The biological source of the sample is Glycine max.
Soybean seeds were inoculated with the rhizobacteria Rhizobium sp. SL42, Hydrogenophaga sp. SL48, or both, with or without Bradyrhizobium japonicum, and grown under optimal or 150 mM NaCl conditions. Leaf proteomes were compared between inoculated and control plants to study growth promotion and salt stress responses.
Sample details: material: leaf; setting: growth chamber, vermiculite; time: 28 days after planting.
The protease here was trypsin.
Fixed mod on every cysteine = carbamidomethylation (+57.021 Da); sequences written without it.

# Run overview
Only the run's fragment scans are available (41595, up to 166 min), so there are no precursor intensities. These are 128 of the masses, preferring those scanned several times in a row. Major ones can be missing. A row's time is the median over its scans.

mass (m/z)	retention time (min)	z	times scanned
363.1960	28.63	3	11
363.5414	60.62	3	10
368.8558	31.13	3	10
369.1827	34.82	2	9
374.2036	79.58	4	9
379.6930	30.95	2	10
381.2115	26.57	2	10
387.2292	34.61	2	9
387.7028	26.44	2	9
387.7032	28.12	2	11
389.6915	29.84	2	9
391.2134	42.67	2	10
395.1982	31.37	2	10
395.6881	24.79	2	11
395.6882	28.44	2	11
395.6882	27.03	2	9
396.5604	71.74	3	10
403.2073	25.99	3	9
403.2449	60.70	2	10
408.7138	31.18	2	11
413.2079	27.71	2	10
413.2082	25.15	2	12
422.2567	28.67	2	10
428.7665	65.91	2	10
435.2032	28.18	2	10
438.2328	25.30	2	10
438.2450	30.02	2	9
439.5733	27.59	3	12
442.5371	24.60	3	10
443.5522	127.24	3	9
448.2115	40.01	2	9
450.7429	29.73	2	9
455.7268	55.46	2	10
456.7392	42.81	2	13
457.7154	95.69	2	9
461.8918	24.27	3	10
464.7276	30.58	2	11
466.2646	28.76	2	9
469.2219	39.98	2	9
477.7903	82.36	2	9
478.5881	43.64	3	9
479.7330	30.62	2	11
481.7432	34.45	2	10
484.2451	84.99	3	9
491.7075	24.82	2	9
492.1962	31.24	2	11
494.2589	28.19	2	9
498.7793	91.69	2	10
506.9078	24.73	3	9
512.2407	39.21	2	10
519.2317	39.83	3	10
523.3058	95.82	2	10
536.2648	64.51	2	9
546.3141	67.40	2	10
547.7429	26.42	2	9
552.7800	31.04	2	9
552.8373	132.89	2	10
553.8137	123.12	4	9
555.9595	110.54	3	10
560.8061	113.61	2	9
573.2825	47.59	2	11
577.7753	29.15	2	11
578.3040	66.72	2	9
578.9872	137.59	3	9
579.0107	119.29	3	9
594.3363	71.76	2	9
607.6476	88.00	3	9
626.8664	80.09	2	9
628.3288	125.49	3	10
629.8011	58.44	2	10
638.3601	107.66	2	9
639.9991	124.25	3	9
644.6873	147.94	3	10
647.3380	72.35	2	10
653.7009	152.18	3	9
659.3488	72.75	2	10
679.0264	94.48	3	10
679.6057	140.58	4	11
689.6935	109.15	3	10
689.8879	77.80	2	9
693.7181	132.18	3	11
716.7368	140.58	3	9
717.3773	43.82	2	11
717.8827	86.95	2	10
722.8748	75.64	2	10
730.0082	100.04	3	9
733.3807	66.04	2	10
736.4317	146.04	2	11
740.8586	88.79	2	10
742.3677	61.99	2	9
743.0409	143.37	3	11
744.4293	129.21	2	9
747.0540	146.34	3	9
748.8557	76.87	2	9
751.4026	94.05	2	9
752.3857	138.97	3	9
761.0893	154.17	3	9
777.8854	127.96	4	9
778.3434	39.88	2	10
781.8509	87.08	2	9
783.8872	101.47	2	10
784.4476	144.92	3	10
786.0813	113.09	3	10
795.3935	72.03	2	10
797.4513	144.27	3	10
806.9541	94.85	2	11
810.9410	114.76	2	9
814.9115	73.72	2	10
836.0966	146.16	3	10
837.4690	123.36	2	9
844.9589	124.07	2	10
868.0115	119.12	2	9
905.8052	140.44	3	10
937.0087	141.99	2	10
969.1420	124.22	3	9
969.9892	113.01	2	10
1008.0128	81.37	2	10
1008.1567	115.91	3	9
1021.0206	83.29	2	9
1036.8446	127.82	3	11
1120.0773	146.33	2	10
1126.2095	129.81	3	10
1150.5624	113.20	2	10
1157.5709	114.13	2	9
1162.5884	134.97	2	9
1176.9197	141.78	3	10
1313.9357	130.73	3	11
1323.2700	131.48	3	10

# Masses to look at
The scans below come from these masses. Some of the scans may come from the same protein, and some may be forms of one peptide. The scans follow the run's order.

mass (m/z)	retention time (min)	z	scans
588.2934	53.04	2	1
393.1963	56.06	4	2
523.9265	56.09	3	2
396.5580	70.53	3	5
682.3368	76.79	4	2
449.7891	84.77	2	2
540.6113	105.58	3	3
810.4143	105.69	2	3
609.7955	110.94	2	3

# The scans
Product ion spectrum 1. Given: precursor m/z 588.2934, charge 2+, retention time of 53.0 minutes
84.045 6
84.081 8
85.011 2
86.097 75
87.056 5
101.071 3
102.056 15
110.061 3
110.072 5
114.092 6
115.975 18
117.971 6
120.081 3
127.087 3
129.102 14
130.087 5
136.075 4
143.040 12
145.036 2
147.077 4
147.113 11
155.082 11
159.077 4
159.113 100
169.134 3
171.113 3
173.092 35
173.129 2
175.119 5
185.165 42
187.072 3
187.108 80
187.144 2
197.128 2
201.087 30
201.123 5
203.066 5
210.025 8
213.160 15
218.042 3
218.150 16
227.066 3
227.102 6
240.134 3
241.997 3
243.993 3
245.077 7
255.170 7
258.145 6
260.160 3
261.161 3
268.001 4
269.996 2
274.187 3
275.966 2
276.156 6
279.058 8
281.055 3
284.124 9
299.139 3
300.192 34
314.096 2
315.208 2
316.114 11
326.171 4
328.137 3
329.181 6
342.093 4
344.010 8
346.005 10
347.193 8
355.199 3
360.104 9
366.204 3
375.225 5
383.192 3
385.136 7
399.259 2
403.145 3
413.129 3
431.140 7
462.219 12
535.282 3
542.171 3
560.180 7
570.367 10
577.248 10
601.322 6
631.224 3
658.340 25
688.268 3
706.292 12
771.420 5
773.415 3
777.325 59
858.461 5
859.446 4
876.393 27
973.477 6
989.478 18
Leading candidate: SVLVAEDDEAK (prob. 99%)
Protein: glutathione transferase (GSTU3, Q9FQF3)
Identified fragments:
84.045  Imm-E-H2O
84.081  Imm-K-NH3
86.097  Imm-L/I
102.056  Imm-E
129.102  y1-H2O
130.087  y1-NH3
147.113  y1
159.113  a2
171.113  internal VA
185.165  internal VL-CO
187.108  b2
201.123  y2-NH3
213.160  internal VL
218.150  y2
227.066  internal ED-H2O
245.077  internal ED
300.192  b3
329.181  y3-H2O
342.093  internal EDD-H2O
347.193  y3
360.104  internal EDD
399.259  b4
431.140  internal AEDD
462.219  y4
577.248  y5
706.292  y6
777.325  y7
876.393  y8
989.478  y9
Looks chimeric with: AEDSIGPEVEK (2+, m/z 587.29): b2 201.087, y2 276.156, b3 316.114, y3 375.225, b4 403.145, y5 601.322, y6 658.340, y7 771.420, y8 858.461, y9 973.477

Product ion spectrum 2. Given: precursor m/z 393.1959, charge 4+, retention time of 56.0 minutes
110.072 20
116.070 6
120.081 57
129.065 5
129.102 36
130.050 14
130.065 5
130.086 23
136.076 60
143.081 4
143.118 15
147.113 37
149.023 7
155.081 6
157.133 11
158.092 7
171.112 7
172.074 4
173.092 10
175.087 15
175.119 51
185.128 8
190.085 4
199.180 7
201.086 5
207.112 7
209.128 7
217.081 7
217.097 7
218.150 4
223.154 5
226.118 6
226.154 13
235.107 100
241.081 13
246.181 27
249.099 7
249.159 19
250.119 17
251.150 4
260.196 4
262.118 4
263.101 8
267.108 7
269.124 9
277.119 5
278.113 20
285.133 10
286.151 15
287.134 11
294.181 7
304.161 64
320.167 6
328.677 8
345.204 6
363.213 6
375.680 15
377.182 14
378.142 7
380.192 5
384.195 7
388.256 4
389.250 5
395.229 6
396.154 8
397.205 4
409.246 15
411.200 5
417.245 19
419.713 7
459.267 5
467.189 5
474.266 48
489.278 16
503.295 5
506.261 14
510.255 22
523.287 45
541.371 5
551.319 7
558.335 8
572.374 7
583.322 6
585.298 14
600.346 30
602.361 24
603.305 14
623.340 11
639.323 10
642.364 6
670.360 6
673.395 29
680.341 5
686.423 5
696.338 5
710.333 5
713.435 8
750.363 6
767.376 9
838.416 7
Leading candidate: KPHFEQAEEGLER (prob. 99%)
Protein: glutathione transferase (GSTU3, Q9FQF3)
Identified fragments:
110.072  Imm-H
120.081  Imm-F
158.092  y1-NH3
175.119  y1
209.128  y3(2+)
226.154  b2
286.151  y2-H2O
287.134  y2-NH3
304.161  y2
320.167  b5(2+)
345.204  b3-H2O
363.213  b3
375.680  b6-NH3(2+)
384.195  b6(2+)
411.200  b7-NH3(2+)
417.245  y3
419.713  b7(2+)
474.266  y4
585.298  y5-H2O
603.305  y5
639.323  b5
750.363  b6-NH3
767.376  b6
838.416  b7
Looks chimeric with: AEEHLPNTLR (3+, m/z 393.88): b2 201.086, y3 389.250, b4 467.189, y4 503.295, y5 600.346

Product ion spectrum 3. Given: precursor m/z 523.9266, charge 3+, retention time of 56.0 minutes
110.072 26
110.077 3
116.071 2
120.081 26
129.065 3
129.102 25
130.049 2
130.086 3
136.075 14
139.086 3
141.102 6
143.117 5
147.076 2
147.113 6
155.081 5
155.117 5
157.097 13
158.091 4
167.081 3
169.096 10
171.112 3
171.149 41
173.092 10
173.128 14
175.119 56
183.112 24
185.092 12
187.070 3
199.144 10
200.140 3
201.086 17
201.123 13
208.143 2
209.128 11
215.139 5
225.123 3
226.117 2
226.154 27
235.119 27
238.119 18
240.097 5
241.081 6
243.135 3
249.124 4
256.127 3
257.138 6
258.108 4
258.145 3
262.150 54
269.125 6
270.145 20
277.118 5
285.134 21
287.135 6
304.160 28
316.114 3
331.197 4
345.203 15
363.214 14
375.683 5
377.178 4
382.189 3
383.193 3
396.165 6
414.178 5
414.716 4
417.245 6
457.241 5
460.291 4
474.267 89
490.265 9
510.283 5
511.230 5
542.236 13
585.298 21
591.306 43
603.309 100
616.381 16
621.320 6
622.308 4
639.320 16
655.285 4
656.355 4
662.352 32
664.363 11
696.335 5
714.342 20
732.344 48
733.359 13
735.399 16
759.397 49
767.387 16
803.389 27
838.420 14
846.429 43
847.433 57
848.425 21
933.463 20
Same neutral mass as scan 2, at another charge and at about the same time. The peaks in common include that scan's b6, b7, y1, y2, y3, y3(2+), y4 and y5.
Leading candidate: KPHFEQAEEGLER (prob. 99%)
Protein: glutathione transferase (GSTU3, Q9FQF3)
Identified fragments:
110.072  Imm-H
120.081  Imm-F
143.117  internal GL-CO
158.091  y1-NH3
171.112  internal GL
173.092  internal AE-CO
175.119  y1
187.070  internal EG
201.086  internal AE
208.143  b2-H2O
209.128  y3(2+)
215.139  internal LE-CO
225.123  internal LE-H2O
226.154  b2
235.119  internal PH
240.097  internal EQ-H2O
243.135  internal LE
249.124  internal FE-CO
257.138  internal HF-CO
258.108  internal EQ
277.118  internal FE
285.134  internal HF
287.135  y2-NH3
304.160  y2
316.114  internal EEG
345.203  b3-H2O
363.214  b3
375.683  b6-NH3(2+)
382.189  internal PHF
396.165  internal HFE-H2O
414.178  internal HFE
417.245  y3
457.241  y4-NH3
474.267  y4
510.283  b4
511.230  internal PHFE
542.236  internal HFEQ
585.298  y5-H2O
603.309  y5
621.320  b5-H2O
639.320  b5
714.342  y6-H2O
767.387  b6
803.389  y7
838.420  b7

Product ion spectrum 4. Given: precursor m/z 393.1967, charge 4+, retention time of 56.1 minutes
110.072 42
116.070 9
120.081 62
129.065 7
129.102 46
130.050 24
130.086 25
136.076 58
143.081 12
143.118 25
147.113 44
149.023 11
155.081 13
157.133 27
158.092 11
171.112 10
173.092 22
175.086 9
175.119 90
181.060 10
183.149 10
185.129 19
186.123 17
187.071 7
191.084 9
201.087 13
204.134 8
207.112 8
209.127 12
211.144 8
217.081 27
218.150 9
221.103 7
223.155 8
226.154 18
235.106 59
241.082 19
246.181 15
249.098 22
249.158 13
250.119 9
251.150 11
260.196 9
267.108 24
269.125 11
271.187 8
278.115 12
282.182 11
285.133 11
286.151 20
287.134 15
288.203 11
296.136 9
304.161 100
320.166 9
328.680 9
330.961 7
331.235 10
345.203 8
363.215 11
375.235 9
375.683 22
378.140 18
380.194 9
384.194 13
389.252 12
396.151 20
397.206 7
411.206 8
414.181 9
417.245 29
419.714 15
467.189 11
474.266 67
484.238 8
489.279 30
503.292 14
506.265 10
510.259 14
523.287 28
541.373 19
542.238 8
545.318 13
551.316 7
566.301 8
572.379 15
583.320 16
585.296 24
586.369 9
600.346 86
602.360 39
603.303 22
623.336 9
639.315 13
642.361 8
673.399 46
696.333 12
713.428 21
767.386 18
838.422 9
Same neutral mass as scan 3, at another charge and at about the same time. The peaks in common include that scan's b6, b7, y1, y2, y3, y3(2+), y4 and y5.
Leading candidate: KPHFEQAEEGLER (prob. 99%)
Protein: glutathione transferase (GSTU3, Q9FQF3)
Identified fragments:
110.072  Imm-H
120.081  Imm-F
158.092  y1-NH3
175.119  y1
209.127  y3(2+)
226.154  b2
286.151  y2-H2O
287.134  y2-NH3
304.161  y2
320.166  b5(2+)
345.203  b3-H2O
363.215  b3
375.683  b6-NH3(2+)
384.194  b6(2+)
411.206  b7-NH3(2+)
417.245  y3
419.714  b7(2+)
474.266  y4
484.238  b8(2+)
542.238  internal HFEQ
585.296  y5-H2O
603.303  y5
639.315  b5
767.386  b6
838.422  b7
Looks chimeric with: AEEHLPNTLR (3+, m/z 393.88): b2 201.087, y2 288.203, y3 389.252, b4 467.189, y4 503.292, y5 600.346, y6 713.428

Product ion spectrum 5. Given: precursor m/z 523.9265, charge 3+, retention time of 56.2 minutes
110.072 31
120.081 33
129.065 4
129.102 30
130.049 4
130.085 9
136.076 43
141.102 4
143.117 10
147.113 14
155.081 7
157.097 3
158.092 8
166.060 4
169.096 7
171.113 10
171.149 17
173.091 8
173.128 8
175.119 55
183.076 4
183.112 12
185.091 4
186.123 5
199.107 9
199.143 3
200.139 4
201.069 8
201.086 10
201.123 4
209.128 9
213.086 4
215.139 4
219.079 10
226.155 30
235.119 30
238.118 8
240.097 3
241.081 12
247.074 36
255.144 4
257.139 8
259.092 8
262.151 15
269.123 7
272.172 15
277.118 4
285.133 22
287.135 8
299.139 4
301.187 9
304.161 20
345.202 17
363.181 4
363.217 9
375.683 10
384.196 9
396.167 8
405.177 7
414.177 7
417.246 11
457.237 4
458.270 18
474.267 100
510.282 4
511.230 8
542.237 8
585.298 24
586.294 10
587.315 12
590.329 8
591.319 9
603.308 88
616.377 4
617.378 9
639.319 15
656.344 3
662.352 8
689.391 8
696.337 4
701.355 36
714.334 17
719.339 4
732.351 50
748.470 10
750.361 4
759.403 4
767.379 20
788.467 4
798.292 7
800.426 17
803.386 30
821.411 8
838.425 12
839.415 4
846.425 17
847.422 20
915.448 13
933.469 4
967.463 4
Same neutral mass as scan 4, at another charge and at about the same time. Shared peaks include scan 4's b6(2+), b7, y1, y2, y3, y3(2+), y4 and y5.
Leading candidate: KPHFEQAEEGLER (prob. 99%)
Protein: glutathione transferase (GSTU3, Q9FQF3)
Identified fragments:
110.072  Imm-H
120.081  Imm-F
143.117  internal GL-CO
158.092  y1-NH3
171.113  internal GL
173.091  internal AE-CO
175.119  y1
183.076  internal AE-H2O
201.086  internal AE
209.128  y3(2+)
226.155  b2
235.119  internal PH
241.081  internal EE-H2O
257.139  internal HF-CO
259.092  internal EE
277.118  internal FE
285.133  internal HF
287.135  y2-NH3
304.161  y2
345.202  b3-H2O
363.217  b3
375.683  b6-NH3(2+)
384.196  b6(2+)
396.167  internal HFE-H2O
405.177  internal FEQ
414.177  internal HFE
417.246  y3
457.237  y4-NH3
474.267  y4
510.282  b4
511.230  internal PHFE
542.237  internal HFEQ
585.298  y5-H2O
603.308  y5
639.319  b5
714.334  y6-H2O
732.351  y6
750.361  b6-NH3
767.379  b6
803.386  y7
838.425  b7
967.463  b8

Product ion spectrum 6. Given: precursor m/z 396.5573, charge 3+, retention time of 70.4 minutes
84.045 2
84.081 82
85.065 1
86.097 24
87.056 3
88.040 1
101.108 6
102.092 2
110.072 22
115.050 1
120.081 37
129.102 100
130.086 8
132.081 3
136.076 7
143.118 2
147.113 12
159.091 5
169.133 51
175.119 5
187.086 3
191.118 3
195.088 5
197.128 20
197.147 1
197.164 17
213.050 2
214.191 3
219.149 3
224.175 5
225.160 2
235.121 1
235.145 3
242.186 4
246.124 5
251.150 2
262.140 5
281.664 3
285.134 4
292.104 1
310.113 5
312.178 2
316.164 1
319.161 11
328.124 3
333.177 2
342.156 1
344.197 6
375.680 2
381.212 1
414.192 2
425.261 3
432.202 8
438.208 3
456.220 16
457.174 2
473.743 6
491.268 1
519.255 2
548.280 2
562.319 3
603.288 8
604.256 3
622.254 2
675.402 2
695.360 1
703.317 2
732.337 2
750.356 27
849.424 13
Leading candidate: KIPVFFHGDK (prob. 99%)
Protein: glutathione transferase (GSTU3, Q9FQF3)
Identified fragments:
84.081  Imm-K-NH3
86.097  Imm-L/I
88.040  Imm-D
101.108  a1
110.072  Imm-H
120.081  Imm-F
129.102  y1-H2O
130.086  y1-NH3
147.113  y1
214.191  a2
224.175  b2-H2O
225.160  b2-NH3
242.186  b2
262.140  y2
310.113  internal HGD
316.164  y8(3+)
319.161  y3
342.156  internal FHG
344.197  internal PVF
375.680  y6(2+)
432.202  internal FFH
438.208  y4-H2O
456.220  y4
473.743  y8(2+)
491.268  internal PVFF
603.288  y5
750.356  y6
849.424  y7

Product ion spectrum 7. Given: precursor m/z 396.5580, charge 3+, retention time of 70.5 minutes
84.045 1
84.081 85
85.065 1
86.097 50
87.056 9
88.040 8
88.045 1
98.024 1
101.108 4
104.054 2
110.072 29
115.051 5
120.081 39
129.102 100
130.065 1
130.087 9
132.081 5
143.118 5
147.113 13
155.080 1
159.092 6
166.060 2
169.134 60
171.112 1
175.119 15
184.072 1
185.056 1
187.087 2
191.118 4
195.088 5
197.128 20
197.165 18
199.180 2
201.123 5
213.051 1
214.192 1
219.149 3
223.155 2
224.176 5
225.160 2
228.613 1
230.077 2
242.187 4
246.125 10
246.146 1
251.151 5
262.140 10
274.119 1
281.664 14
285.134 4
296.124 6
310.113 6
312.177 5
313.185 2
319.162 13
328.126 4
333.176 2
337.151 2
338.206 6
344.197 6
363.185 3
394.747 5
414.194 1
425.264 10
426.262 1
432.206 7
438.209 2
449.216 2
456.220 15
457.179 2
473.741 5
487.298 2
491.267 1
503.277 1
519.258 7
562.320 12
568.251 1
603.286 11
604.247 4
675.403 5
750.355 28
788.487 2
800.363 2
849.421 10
The same precursor as scan 6 and at about the same time. Shared peaks include scan 6's y1, y2, y3, y4, y5, y6, y7 and y8(2+).
Leading candidate: KIPVFFHGDK (prob. 99%)
Protein: glutathione transferase (GSTU3, Q9FQF3)
Identified fragments:
84.081  Imm-K-NH3
86.097  Imm-L/I
88.040  Imm-D
101.108  a1
110.072  Imm-H
120.081  Imm-F
129.102  y1-H2O
130.087  y1-NH3
147.113  y1
214.192  a2
224.176  b2-H2O
225.160  b2-NH3
228.613  y4(2+)
242.187  b2
262.140  y2
310.113  internal HGD
319.162  y3
344.197  internal PVF
438.209  y4-H2O
456.220  y4
457.179  internal FHGD
473.741  y8(2+)
491.267  internal PVFF
603.286  y5
750.355  y6
849.421  y7
Looks chimeric with: DNGLLLHIHR (3+, m/z 396.56): y1 175.119, b2 230.077, y2 312.177, y3 425.264, y4 562.320, y5 675.403, y6 788.487

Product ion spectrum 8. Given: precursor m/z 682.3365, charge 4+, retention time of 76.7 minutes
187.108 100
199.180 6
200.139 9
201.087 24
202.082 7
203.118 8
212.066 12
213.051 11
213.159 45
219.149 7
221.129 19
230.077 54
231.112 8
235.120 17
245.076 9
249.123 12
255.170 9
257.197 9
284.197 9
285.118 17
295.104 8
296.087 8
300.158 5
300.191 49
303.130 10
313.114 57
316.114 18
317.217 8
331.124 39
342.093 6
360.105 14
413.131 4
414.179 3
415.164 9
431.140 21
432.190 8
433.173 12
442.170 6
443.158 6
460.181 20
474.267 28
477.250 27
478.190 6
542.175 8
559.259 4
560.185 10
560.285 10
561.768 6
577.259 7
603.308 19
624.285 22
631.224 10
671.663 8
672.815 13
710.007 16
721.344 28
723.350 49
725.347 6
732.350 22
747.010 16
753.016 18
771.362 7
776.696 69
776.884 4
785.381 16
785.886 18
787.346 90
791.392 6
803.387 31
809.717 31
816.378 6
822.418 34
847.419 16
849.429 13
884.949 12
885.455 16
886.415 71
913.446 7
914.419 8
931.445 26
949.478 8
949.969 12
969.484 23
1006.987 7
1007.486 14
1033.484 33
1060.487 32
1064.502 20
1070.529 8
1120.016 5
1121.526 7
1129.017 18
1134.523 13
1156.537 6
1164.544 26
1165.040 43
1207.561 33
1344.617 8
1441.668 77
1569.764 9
Compared with scan 3, the neutral mass is about 1156.56 Da heavier. The peaks in common include scan 3's y4, y5 and y7.
Leading candidate: SVLVAEDDEAKKPHFEQAEEGLER (prob. 99%)
Protein: glutathione transferase (GSTU3, Q9FQF3)
Identified fragments:
187.108  b2
200.139  internal AK
201.087  internal AE
213.159  internal VL
235.120  internal PH
245.076  internal ED
257.197  internal KK
284.197  internal LVA
300.158  internal VAE
300.191  b3
316.114  internal AED
342.093  internal EDD-H2O
360.105  internal EDD
414.179  internal HFE
431.140  internal AEDD
474.267  y4
603.308  y5
671.663  y17(3+)
672.815  y11(2+)
710.007  y18(3+)
721.344  y12(2+)
732.350  y6
753.016  y19(3+)
776.696  y20(3+)
776.884  y13-NH3(2+)
785.381  y13(2+)
785.886  y13(2+) iso1
803.387  y7
809.717  y21(3+)
847.419  y22(3+)
849.429  y14(2+)
884.949  y15(2+)
885.455  y15(2+) iso1
913.446  y8-H2O
914.419  y8-NH3
931.445  y8
949.478  y16(2+)
1006.987  y17(2+)
1007.486  y17(2+) iso1
1060.487  y9
1064.502  y18(2+)
1120.016  y19-H2O(2+)
1129.017  y19(2+)
1164.544  y20(2+)
1165.040  y20(2+) iso1
1207.561  y10
1344.617  y11
1441.668  y12
1569.764  y13

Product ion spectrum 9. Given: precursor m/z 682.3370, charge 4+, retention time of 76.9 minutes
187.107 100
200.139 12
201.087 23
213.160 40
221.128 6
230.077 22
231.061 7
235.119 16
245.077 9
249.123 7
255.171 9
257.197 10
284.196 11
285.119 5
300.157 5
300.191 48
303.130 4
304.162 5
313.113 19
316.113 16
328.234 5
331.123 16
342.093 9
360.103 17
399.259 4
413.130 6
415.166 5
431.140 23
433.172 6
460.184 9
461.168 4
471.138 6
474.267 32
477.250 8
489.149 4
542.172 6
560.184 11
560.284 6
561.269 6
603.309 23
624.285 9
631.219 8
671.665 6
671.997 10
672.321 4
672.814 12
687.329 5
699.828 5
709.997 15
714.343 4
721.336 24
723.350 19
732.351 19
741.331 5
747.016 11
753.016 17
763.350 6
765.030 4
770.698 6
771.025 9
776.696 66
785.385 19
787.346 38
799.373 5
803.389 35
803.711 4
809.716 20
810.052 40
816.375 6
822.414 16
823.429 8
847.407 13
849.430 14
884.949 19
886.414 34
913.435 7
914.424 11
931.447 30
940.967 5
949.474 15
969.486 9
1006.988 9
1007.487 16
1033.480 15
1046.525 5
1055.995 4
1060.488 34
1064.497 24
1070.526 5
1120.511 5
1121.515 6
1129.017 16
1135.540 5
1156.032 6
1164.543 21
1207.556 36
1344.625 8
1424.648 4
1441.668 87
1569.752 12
The same precursor as scan 8 and at about the same time. Shared peaks include scan 8's y18(2+), y18(3+), y19(2+), y19(3+), y20(2+), y20(3+), y21(3+) and y22(3+).
Leading candidate: SVLVAEDDEAKKPHFEQAEEGLER (prob. 99%)
Protein: glutathione transferase (GSTU3, Q9FQF3)
Identified fragments:
187.107  b2
200.139  internal AK
201.087  internal AE
213.160  internal VL
231.061  internal DD
235.119  internal PH
245.077  internal ED
257.197  internal KK
284.196  internal LVA
300.157  internal VAE
300.191  b3
304.162  y2
316.113  internal AED
328.234  internal AKK
342.093  internal EDD-H2O
360.103  internal EDD
399.259  b4
431.140  internal AEDD
474.267  y4
489.149  internal EDDE
603.309  y5
671.665  y17(3+)
671.997  y17(3+) iso1
672.814  y11(2+)
709.997  y18(3+)
714.343  y6-H2O
721.336  y12(2+)
732.351  y6
753.016  y19(3+)
770.698  b21(3+)
771.025  b21(3+) iso1
776.696  y20(3+)
785.385  y13(2+)
803.389  y7
809.716  y21(3+)
810.052  y21(3+) iso1
847.407  y22(3+)
849.430  y14(2+)
884.949  y15(2+)
913.435  y8-H2O
914.424  y8-NH3
931.447  y8
940.967  y16-NH3(2+)
949.474  y16(2+)
1006.988  y17(2+)
1007.487  y17(2+) iso1
1055.995  y18-NH3(2+)
1060.488  y9
1064.497  y18(2+)
1120.511  y19-NH3(2+)
1129.017  y19(2+)
1156.032  y20-NH3(2+)
1164.543  y20(2+)
1207.556  y10
1344.625  y11
1424.648  y12-NH3
1441.668  y12
1569.752  y13

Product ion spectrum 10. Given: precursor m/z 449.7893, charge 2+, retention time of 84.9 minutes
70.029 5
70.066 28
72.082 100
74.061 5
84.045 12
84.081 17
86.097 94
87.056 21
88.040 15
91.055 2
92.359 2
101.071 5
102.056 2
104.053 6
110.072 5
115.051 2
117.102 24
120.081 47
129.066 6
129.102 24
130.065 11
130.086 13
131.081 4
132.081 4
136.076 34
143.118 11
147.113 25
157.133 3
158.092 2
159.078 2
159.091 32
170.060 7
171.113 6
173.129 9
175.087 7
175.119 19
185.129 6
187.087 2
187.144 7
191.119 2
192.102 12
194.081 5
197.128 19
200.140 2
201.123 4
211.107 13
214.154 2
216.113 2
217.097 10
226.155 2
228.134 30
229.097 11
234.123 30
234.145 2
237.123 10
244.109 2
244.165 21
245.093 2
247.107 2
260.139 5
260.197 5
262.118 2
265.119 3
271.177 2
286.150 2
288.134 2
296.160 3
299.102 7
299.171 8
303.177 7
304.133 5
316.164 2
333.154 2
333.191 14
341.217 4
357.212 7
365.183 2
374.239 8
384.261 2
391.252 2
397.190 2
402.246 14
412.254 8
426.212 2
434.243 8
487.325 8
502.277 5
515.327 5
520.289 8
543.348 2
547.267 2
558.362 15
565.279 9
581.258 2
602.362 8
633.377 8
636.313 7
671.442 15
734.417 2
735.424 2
Leading candidate: VQIALNLK (prob. 90%)
Protein: glutathione transferase (GSTU3, Q9FQF3)
Identified fragments:
72.082  Imm-V
84.045  Imm-Q-NH3
84.081  Imm-K-NH3
86.097  Imm-L/I
87.056  Imm-N
101.071  Imm-Q
129.102  y1-H2O
130.086  y1-NH3
147.113  y1
200.140  a2
211.107  b2-NH3
228.134  b2
244.165  y4(2+)
260.197  y2
299.171  internal ALN
341.217  b3
357.212  y3-NH3
374.239  y3
384.261  a4
412.254  b4
487.325  y4
558.362  y5
671.442  y6

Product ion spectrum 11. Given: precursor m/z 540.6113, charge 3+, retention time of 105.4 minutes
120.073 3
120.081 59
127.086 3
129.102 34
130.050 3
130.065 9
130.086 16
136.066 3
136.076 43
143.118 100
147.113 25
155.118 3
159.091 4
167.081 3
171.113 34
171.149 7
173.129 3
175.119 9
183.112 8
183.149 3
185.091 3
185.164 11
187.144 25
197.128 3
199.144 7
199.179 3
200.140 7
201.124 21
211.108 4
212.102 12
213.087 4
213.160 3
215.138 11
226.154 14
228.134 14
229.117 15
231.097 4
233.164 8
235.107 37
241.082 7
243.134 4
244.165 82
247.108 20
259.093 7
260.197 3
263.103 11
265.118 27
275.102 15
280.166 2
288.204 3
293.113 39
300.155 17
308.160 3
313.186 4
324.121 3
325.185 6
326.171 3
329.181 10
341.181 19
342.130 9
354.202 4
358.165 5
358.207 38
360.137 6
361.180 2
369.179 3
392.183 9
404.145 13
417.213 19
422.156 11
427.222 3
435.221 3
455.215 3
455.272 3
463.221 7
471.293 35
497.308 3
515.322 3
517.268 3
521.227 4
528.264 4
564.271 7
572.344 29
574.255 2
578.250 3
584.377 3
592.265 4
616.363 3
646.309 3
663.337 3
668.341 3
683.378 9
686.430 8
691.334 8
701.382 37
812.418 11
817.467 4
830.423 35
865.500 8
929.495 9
Leading candidate: GLEYEVVEETLNPK (prob. 99%)
Protein: glutathione transferase (GSTU3, Q9FQF3)
Identified fragments:
129.102  y1-H2O
130.086  y1-NH3
136.076  Imm-Y
143.118  a2
147.113  y1
171.113  b2
171.149  internal VV-CO
187.144  internal TL-CO
197.128  internal TL-H2O
199.144  internal VV
200.140  internal LN-CO
201.124  internal EV-CO
211.108  internal EV-H2O
212.102  internal NP
213.087  internal ET-H2O
215.138  internal TL
226.154  y2-H2O
228.134  internal LN
229.117  internal EV
231.097  internal ET
241.082  internal EE-H2O
243.134  internal LE
244.165  y2
259.093  internal EE
265.118  internal EY-CO
275.102  internal EY-H2O
293.113  internal EY
300.155  b3
325.185  internal LNP
329.181  internal TLN
341.181  y3-NH3
358.207  y3
392.183  internal YEV
404.145  internal EYE-H2O
422.156  internal EYE
435.221  a4
463.221  b4
471.293  y4
521.227  internal EYEV
564.271  a5
572.344  y5
574.255  b5-H2O
592.265  b5
663.337  a6
683.378  y6-H2O
691.334  b6
701.382  y6
812.418  y7-H2O
830.423  y7
929.495  y8

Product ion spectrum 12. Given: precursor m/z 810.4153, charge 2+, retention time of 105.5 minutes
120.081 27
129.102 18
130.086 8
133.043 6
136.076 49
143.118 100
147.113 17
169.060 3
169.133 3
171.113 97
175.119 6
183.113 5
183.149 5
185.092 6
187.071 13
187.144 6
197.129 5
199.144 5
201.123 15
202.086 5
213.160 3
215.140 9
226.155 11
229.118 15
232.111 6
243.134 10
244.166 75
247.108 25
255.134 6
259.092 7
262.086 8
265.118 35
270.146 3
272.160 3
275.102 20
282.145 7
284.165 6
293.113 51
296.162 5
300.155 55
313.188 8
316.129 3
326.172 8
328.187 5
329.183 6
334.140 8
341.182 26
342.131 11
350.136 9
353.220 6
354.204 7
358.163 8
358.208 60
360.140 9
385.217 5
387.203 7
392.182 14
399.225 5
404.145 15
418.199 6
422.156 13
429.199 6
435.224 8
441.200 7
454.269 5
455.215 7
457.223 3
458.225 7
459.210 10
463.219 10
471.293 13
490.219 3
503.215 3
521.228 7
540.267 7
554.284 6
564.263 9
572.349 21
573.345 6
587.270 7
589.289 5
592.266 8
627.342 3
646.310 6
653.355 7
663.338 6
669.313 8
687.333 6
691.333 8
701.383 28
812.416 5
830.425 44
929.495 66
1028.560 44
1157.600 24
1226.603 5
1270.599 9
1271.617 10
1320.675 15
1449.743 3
The same neutral mass as scan 11, in a different charge state and at about the same time. The peaks in common include scan 11's b6, y1, y2, y3, y4, y6, y7 and y8.
Leading candidate: GLEYEVVEETLNPK (prob. 99%)
Protein: glutathione transferase (GSTU3, Q9FQF3)
Identified fragments:
129.102  y1-H2O
130.086  y1-NH3
136.076  Imm-Y
143.118  a2
147.113  y1
171.113  b2
187.144  internal TL-CO
197.129  internal TL-H2O
199.144  internal VV
201.123  internal EV-CO
215.140  internal TL
226.155  y2-H2O
229.118  internal EV
243.134  internal LE
244.166  y2
259.092  internal EE
265.118  internal EY-CO
272.160  a3
275.102  internal EY-H2O
282.145  b3-H2O
293.113  internal EY
300.155  b3
328.187  internal EVV
329.183  internal TLN
341.182  y3-NH3
342.131  internal EET-H2O
358.163  internal VEE
358.208  y3
360.140  internal EET
392.182  internal YEV
404.145  internal EYE-H2O
422.156  internal EYE
435.224  a4
454.269  y4-NH3
458.225  internal ETLN
459.210  internal VEET
463.219  b4
471.293  y4
521.228  internal EYEV
564.263  a5
592.266  b5
663.338  a6
691.333  b6
701.383  y6
812.416  y7-H2O
830.425  y7
929.495  y8
1028.560  y9
1157.600  y10
1320.675  y11

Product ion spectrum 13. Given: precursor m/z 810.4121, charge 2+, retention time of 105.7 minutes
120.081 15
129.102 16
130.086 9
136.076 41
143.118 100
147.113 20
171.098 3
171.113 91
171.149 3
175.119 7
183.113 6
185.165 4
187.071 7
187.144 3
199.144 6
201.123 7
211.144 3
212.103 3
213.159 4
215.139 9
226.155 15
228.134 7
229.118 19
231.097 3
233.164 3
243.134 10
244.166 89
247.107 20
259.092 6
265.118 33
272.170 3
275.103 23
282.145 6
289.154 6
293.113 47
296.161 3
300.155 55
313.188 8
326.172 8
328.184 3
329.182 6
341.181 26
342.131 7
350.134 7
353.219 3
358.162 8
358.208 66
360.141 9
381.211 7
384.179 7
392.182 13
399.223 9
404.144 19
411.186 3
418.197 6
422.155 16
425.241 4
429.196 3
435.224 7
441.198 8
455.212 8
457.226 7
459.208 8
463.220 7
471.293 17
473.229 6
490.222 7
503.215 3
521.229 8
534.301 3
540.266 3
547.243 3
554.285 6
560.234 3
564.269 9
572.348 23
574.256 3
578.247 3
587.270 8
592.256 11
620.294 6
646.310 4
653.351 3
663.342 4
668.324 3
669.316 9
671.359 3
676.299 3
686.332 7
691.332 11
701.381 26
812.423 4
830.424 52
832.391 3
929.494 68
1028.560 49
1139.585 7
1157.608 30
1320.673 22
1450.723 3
The same neutral mass as scan 11, in a different charge state and at about the same time. Recurring here: scan 11's b6, y1, y2, y3, y4, y6, y7 and y8.
Leading candidate: GLEYEVVEETLNPK (prob. 99%)
Protein: glutathione transferase (GSTU3, Q9FQF3)
Identified fragments:
129.102  y1-H2O
130.086  y1-NH3
136.076  Imm-Y
143.118  a2
147.113  y1
171.113  b2
171.149  internal VV-CO
187.144  internal TL-CO
199.144  internal VV
201.123  internal EV-CO
212.103  internal NP
215.139  internal TL
226.155  y2-H2O
228.134  internal LN
229.118  internal EV
231.097  internal ET
243.134  internal LE
244.166  y2
259.092  internal EE
265.118  internal EY-CO
275.103  internal EY-H2O
282.145  b3-H2O
293.113  internal EY
300.155  b3
328.184  internal EVV
329.182  internal TLN
341.181  y3-NH3
342.131  internal EET-H2O
358.162  internal VEE
358.208  y3
360.141  internal EET
392.182  internal YEV
404.144  internal EYE-H2O
422.155  internal EYE
435.224  a4
459.208  internal VEET
463.220  b4
471.293  y4
564.269  a5
574.256  b5-H2O
592.256  b5
691.332  b6
701.381  y6
812.423  y7-H2O
830.424  y7
929.494  y8
1028.560  y9
1139.585  y10-H2O
1157.608  y10
1320.673  y11

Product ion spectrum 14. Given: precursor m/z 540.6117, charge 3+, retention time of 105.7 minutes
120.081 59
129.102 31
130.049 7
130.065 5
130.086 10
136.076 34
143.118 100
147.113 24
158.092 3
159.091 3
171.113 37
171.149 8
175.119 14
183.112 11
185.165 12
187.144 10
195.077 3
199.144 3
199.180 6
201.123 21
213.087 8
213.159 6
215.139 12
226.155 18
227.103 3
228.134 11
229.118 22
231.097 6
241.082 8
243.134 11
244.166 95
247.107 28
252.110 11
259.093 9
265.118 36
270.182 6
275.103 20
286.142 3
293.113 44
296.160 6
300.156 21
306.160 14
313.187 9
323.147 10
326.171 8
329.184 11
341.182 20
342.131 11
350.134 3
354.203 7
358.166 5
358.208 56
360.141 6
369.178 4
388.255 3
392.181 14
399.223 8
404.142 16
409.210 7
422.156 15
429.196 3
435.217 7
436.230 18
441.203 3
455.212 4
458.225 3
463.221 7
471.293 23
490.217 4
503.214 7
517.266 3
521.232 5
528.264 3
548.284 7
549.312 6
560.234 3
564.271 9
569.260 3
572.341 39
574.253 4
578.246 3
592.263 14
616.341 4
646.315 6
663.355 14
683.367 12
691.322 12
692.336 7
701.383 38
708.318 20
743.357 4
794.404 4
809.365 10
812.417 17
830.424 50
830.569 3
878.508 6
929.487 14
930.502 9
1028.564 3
The same precursor as scan 11 and at about the same time. The peaks in common include that scan's y1, y2, y3, y4, y5, y6, y7 and y8.
Leading candidate: GLEYEVVEETLNPK (prob. 99%)
Protein: glutathione transferase (GSTU3, Q9FQF3)
Identified fragments:
129.102  y1-H2O
130.086  y1-NH3
136.076  Imm-Y
143.118  a2
147.113  y1
171.113  b2
171.149  internal VV-CO
187.144  internal TL-CO
199.144  internal VV
201.123  internal EV-CO
213.087  internal ET-H2O
215.139  internal TL
226.155  y2-H2O
228.134  internal LN
229.118  internal EV
231.097  internal ET
241.082  internal EE-H2O
243.134  internal LE
244.166  y2
259.093  internal EE
265.118  internal EY-CO
275.103  internal EY-H2O
293.113  internal EY
300.156  b3
329.184  internal TLN
341.182  y3-NH3
342.131  internal EET-H2O
358.208  y3
360.141  internal EET
392.181  internal YEV
422.156  internal EYE
458.225  internal ETLN
463.221  b4
471.293  y4
564.271  a5
572.341  y5
574.253  b5-H2O
592.263  b5
683.367  y6-H2O
701.383  y6
812.417  y7-H2O
830.424  y7
929.487  y8
1028.564  y9

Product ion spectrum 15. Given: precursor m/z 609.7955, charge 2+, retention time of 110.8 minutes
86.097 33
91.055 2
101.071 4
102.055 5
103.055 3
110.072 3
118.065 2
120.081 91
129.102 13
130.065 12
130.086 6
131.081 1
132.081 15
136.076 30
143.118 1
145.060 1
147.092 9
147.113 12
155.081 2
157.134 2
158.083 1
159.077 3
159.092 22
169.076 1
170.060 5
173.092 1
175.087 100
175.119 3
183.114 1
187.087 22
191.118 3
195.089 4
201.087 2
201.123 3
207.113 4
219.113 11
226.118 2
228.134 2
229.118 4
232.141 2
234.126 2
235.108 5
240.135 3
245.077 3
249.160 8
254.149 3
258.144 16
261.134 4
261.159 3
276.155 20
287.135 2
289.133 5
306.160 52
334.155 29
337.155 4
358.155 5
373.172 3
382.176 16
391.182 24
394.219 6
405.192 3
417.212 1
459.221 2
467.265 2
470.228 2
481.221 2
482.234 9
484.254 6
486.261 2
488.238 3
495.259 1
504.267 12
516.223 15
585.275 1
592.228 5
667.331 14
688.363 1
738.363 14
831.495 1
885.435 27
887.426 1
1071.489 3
Leading candidate: FWFAYIDEK (prob. 99%)
Protein: glutathione transferase (GSTU3, Q9FQF3)
Identified fragments:
86.097  Imm-L/I
102.055  Imm-E
120.081  Imm-F
129.102  y1-H2O
130.086  y1-NH3
136.076  Imm-Y
147.113  y1
159.092  Imm-W
191.118  internal FA-CO
201.123  internal ID-CO
207.113  internal AY-CO
219.113  internal FA
229.118  internal ID
235.108  internal AY
245.077  internal DE
258.144  y2-H2O
276.155  y2
306.160  a2
334.155  b2
373.172  y3-H2O
382.176  internal FAY
391.182  y3
405.192  internal WFA
481.221  b3
486.261  y4-H2O
495.259  internal FAYI
504.267  y4
667.331  y5
738.363  y6
885.435  y7

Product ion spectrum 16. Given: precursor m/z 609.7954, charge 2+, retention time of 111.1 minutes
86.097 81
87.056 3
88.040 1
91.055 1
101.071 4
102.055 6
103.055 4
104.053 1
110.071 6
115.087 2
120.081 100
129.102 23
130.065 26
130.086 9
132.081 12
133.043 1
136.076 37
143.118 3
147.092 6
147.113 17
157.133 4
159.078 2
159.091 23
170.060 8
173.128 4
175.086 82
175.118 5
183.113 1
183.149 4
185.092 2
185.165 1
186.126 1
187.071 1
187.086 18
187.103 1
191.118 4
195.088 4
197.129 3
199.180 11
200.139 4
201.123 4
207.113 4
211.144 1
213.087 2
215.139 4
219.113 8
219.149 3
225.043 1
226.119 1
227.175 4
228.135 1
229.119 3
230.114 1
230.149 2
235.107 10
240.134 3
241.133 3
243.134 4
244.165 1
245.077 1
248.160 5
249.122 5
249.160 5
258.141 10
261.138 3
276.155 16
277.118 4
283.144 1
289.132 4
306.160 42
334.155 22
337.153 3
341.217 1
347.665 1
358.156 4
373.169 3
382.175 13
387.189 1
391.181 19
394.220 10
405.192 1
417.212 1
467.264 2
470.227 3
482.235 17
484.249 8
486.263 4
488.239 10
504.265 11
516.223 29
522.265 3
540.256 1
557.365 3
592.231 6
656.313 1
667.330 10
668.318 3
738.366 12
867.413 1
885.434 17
The same precursor as scan 15 and at about the same time. The peaks in common include scan 15's b2, y1, y2, y3, y4, y5, y6 and y7.
Leading candidate: FWFAYIDEK (prob. 99%)
Protein: glutathione transferase (GSTU3, Q9FQF3)
Identified fragments:
86.097  Imm-L/I
88.040  Imm-D
102.055  Imm-E
120.081  Imm-F
129.102  y1-H2O
130.086  y1-NH3
136.076  Imm-Y
147.113  y1
159.091  Imm-W
191.118  internal FA-CO
201.123  internal ID-CO
207.113  internal AY-CO
219.113  internal FA
229.119  internal ID
235.107  internal AY
245.077  internal DE
258.141  y2-H2O
276.155  y2
306.160  a2
334.155  b2
373.169  y3-H2O
382.175  internal FAY
391.181  y3
405.192  internal WFA
504.265  y4
667.330  y5
738.366  y6
885.434  y7

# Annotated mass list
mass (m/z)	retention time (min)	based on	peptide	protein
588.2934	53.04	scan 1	SVLVAEDDEAK	GSTU3
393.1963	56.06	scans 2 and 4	KPHFEQAEEGLER	GSTU3
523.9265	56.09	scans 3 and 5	KPHFEQAEEGLER	GSTU3
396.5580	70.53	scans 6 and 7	KIPVFFHGDK	GSTU3
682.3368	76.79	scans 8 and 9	SVLVAEDDEAKKPHFEQAEEGLER	GSTU3
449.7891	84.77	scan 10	VQIALNLK	GSTU3
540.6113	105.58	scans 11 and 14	GLEYEVVEETLNPK	GSTU3
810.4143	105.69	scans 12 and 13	GLEYEVVEETLNPK	GSTU3
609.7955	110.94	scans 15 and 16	FWFAYIDEK	GSTU3

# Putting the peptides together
- Scans 1, 2, 3, 4, 5, 6, 7, 8, 9, 10, 11, 12, 13, 14, 15 and 16: 7 peptides of glutathione transferase (GSTU3, Q9FQF3). These scans cover residues 21-42, 55-64, 99-107 and 114-137 of its 234 residues.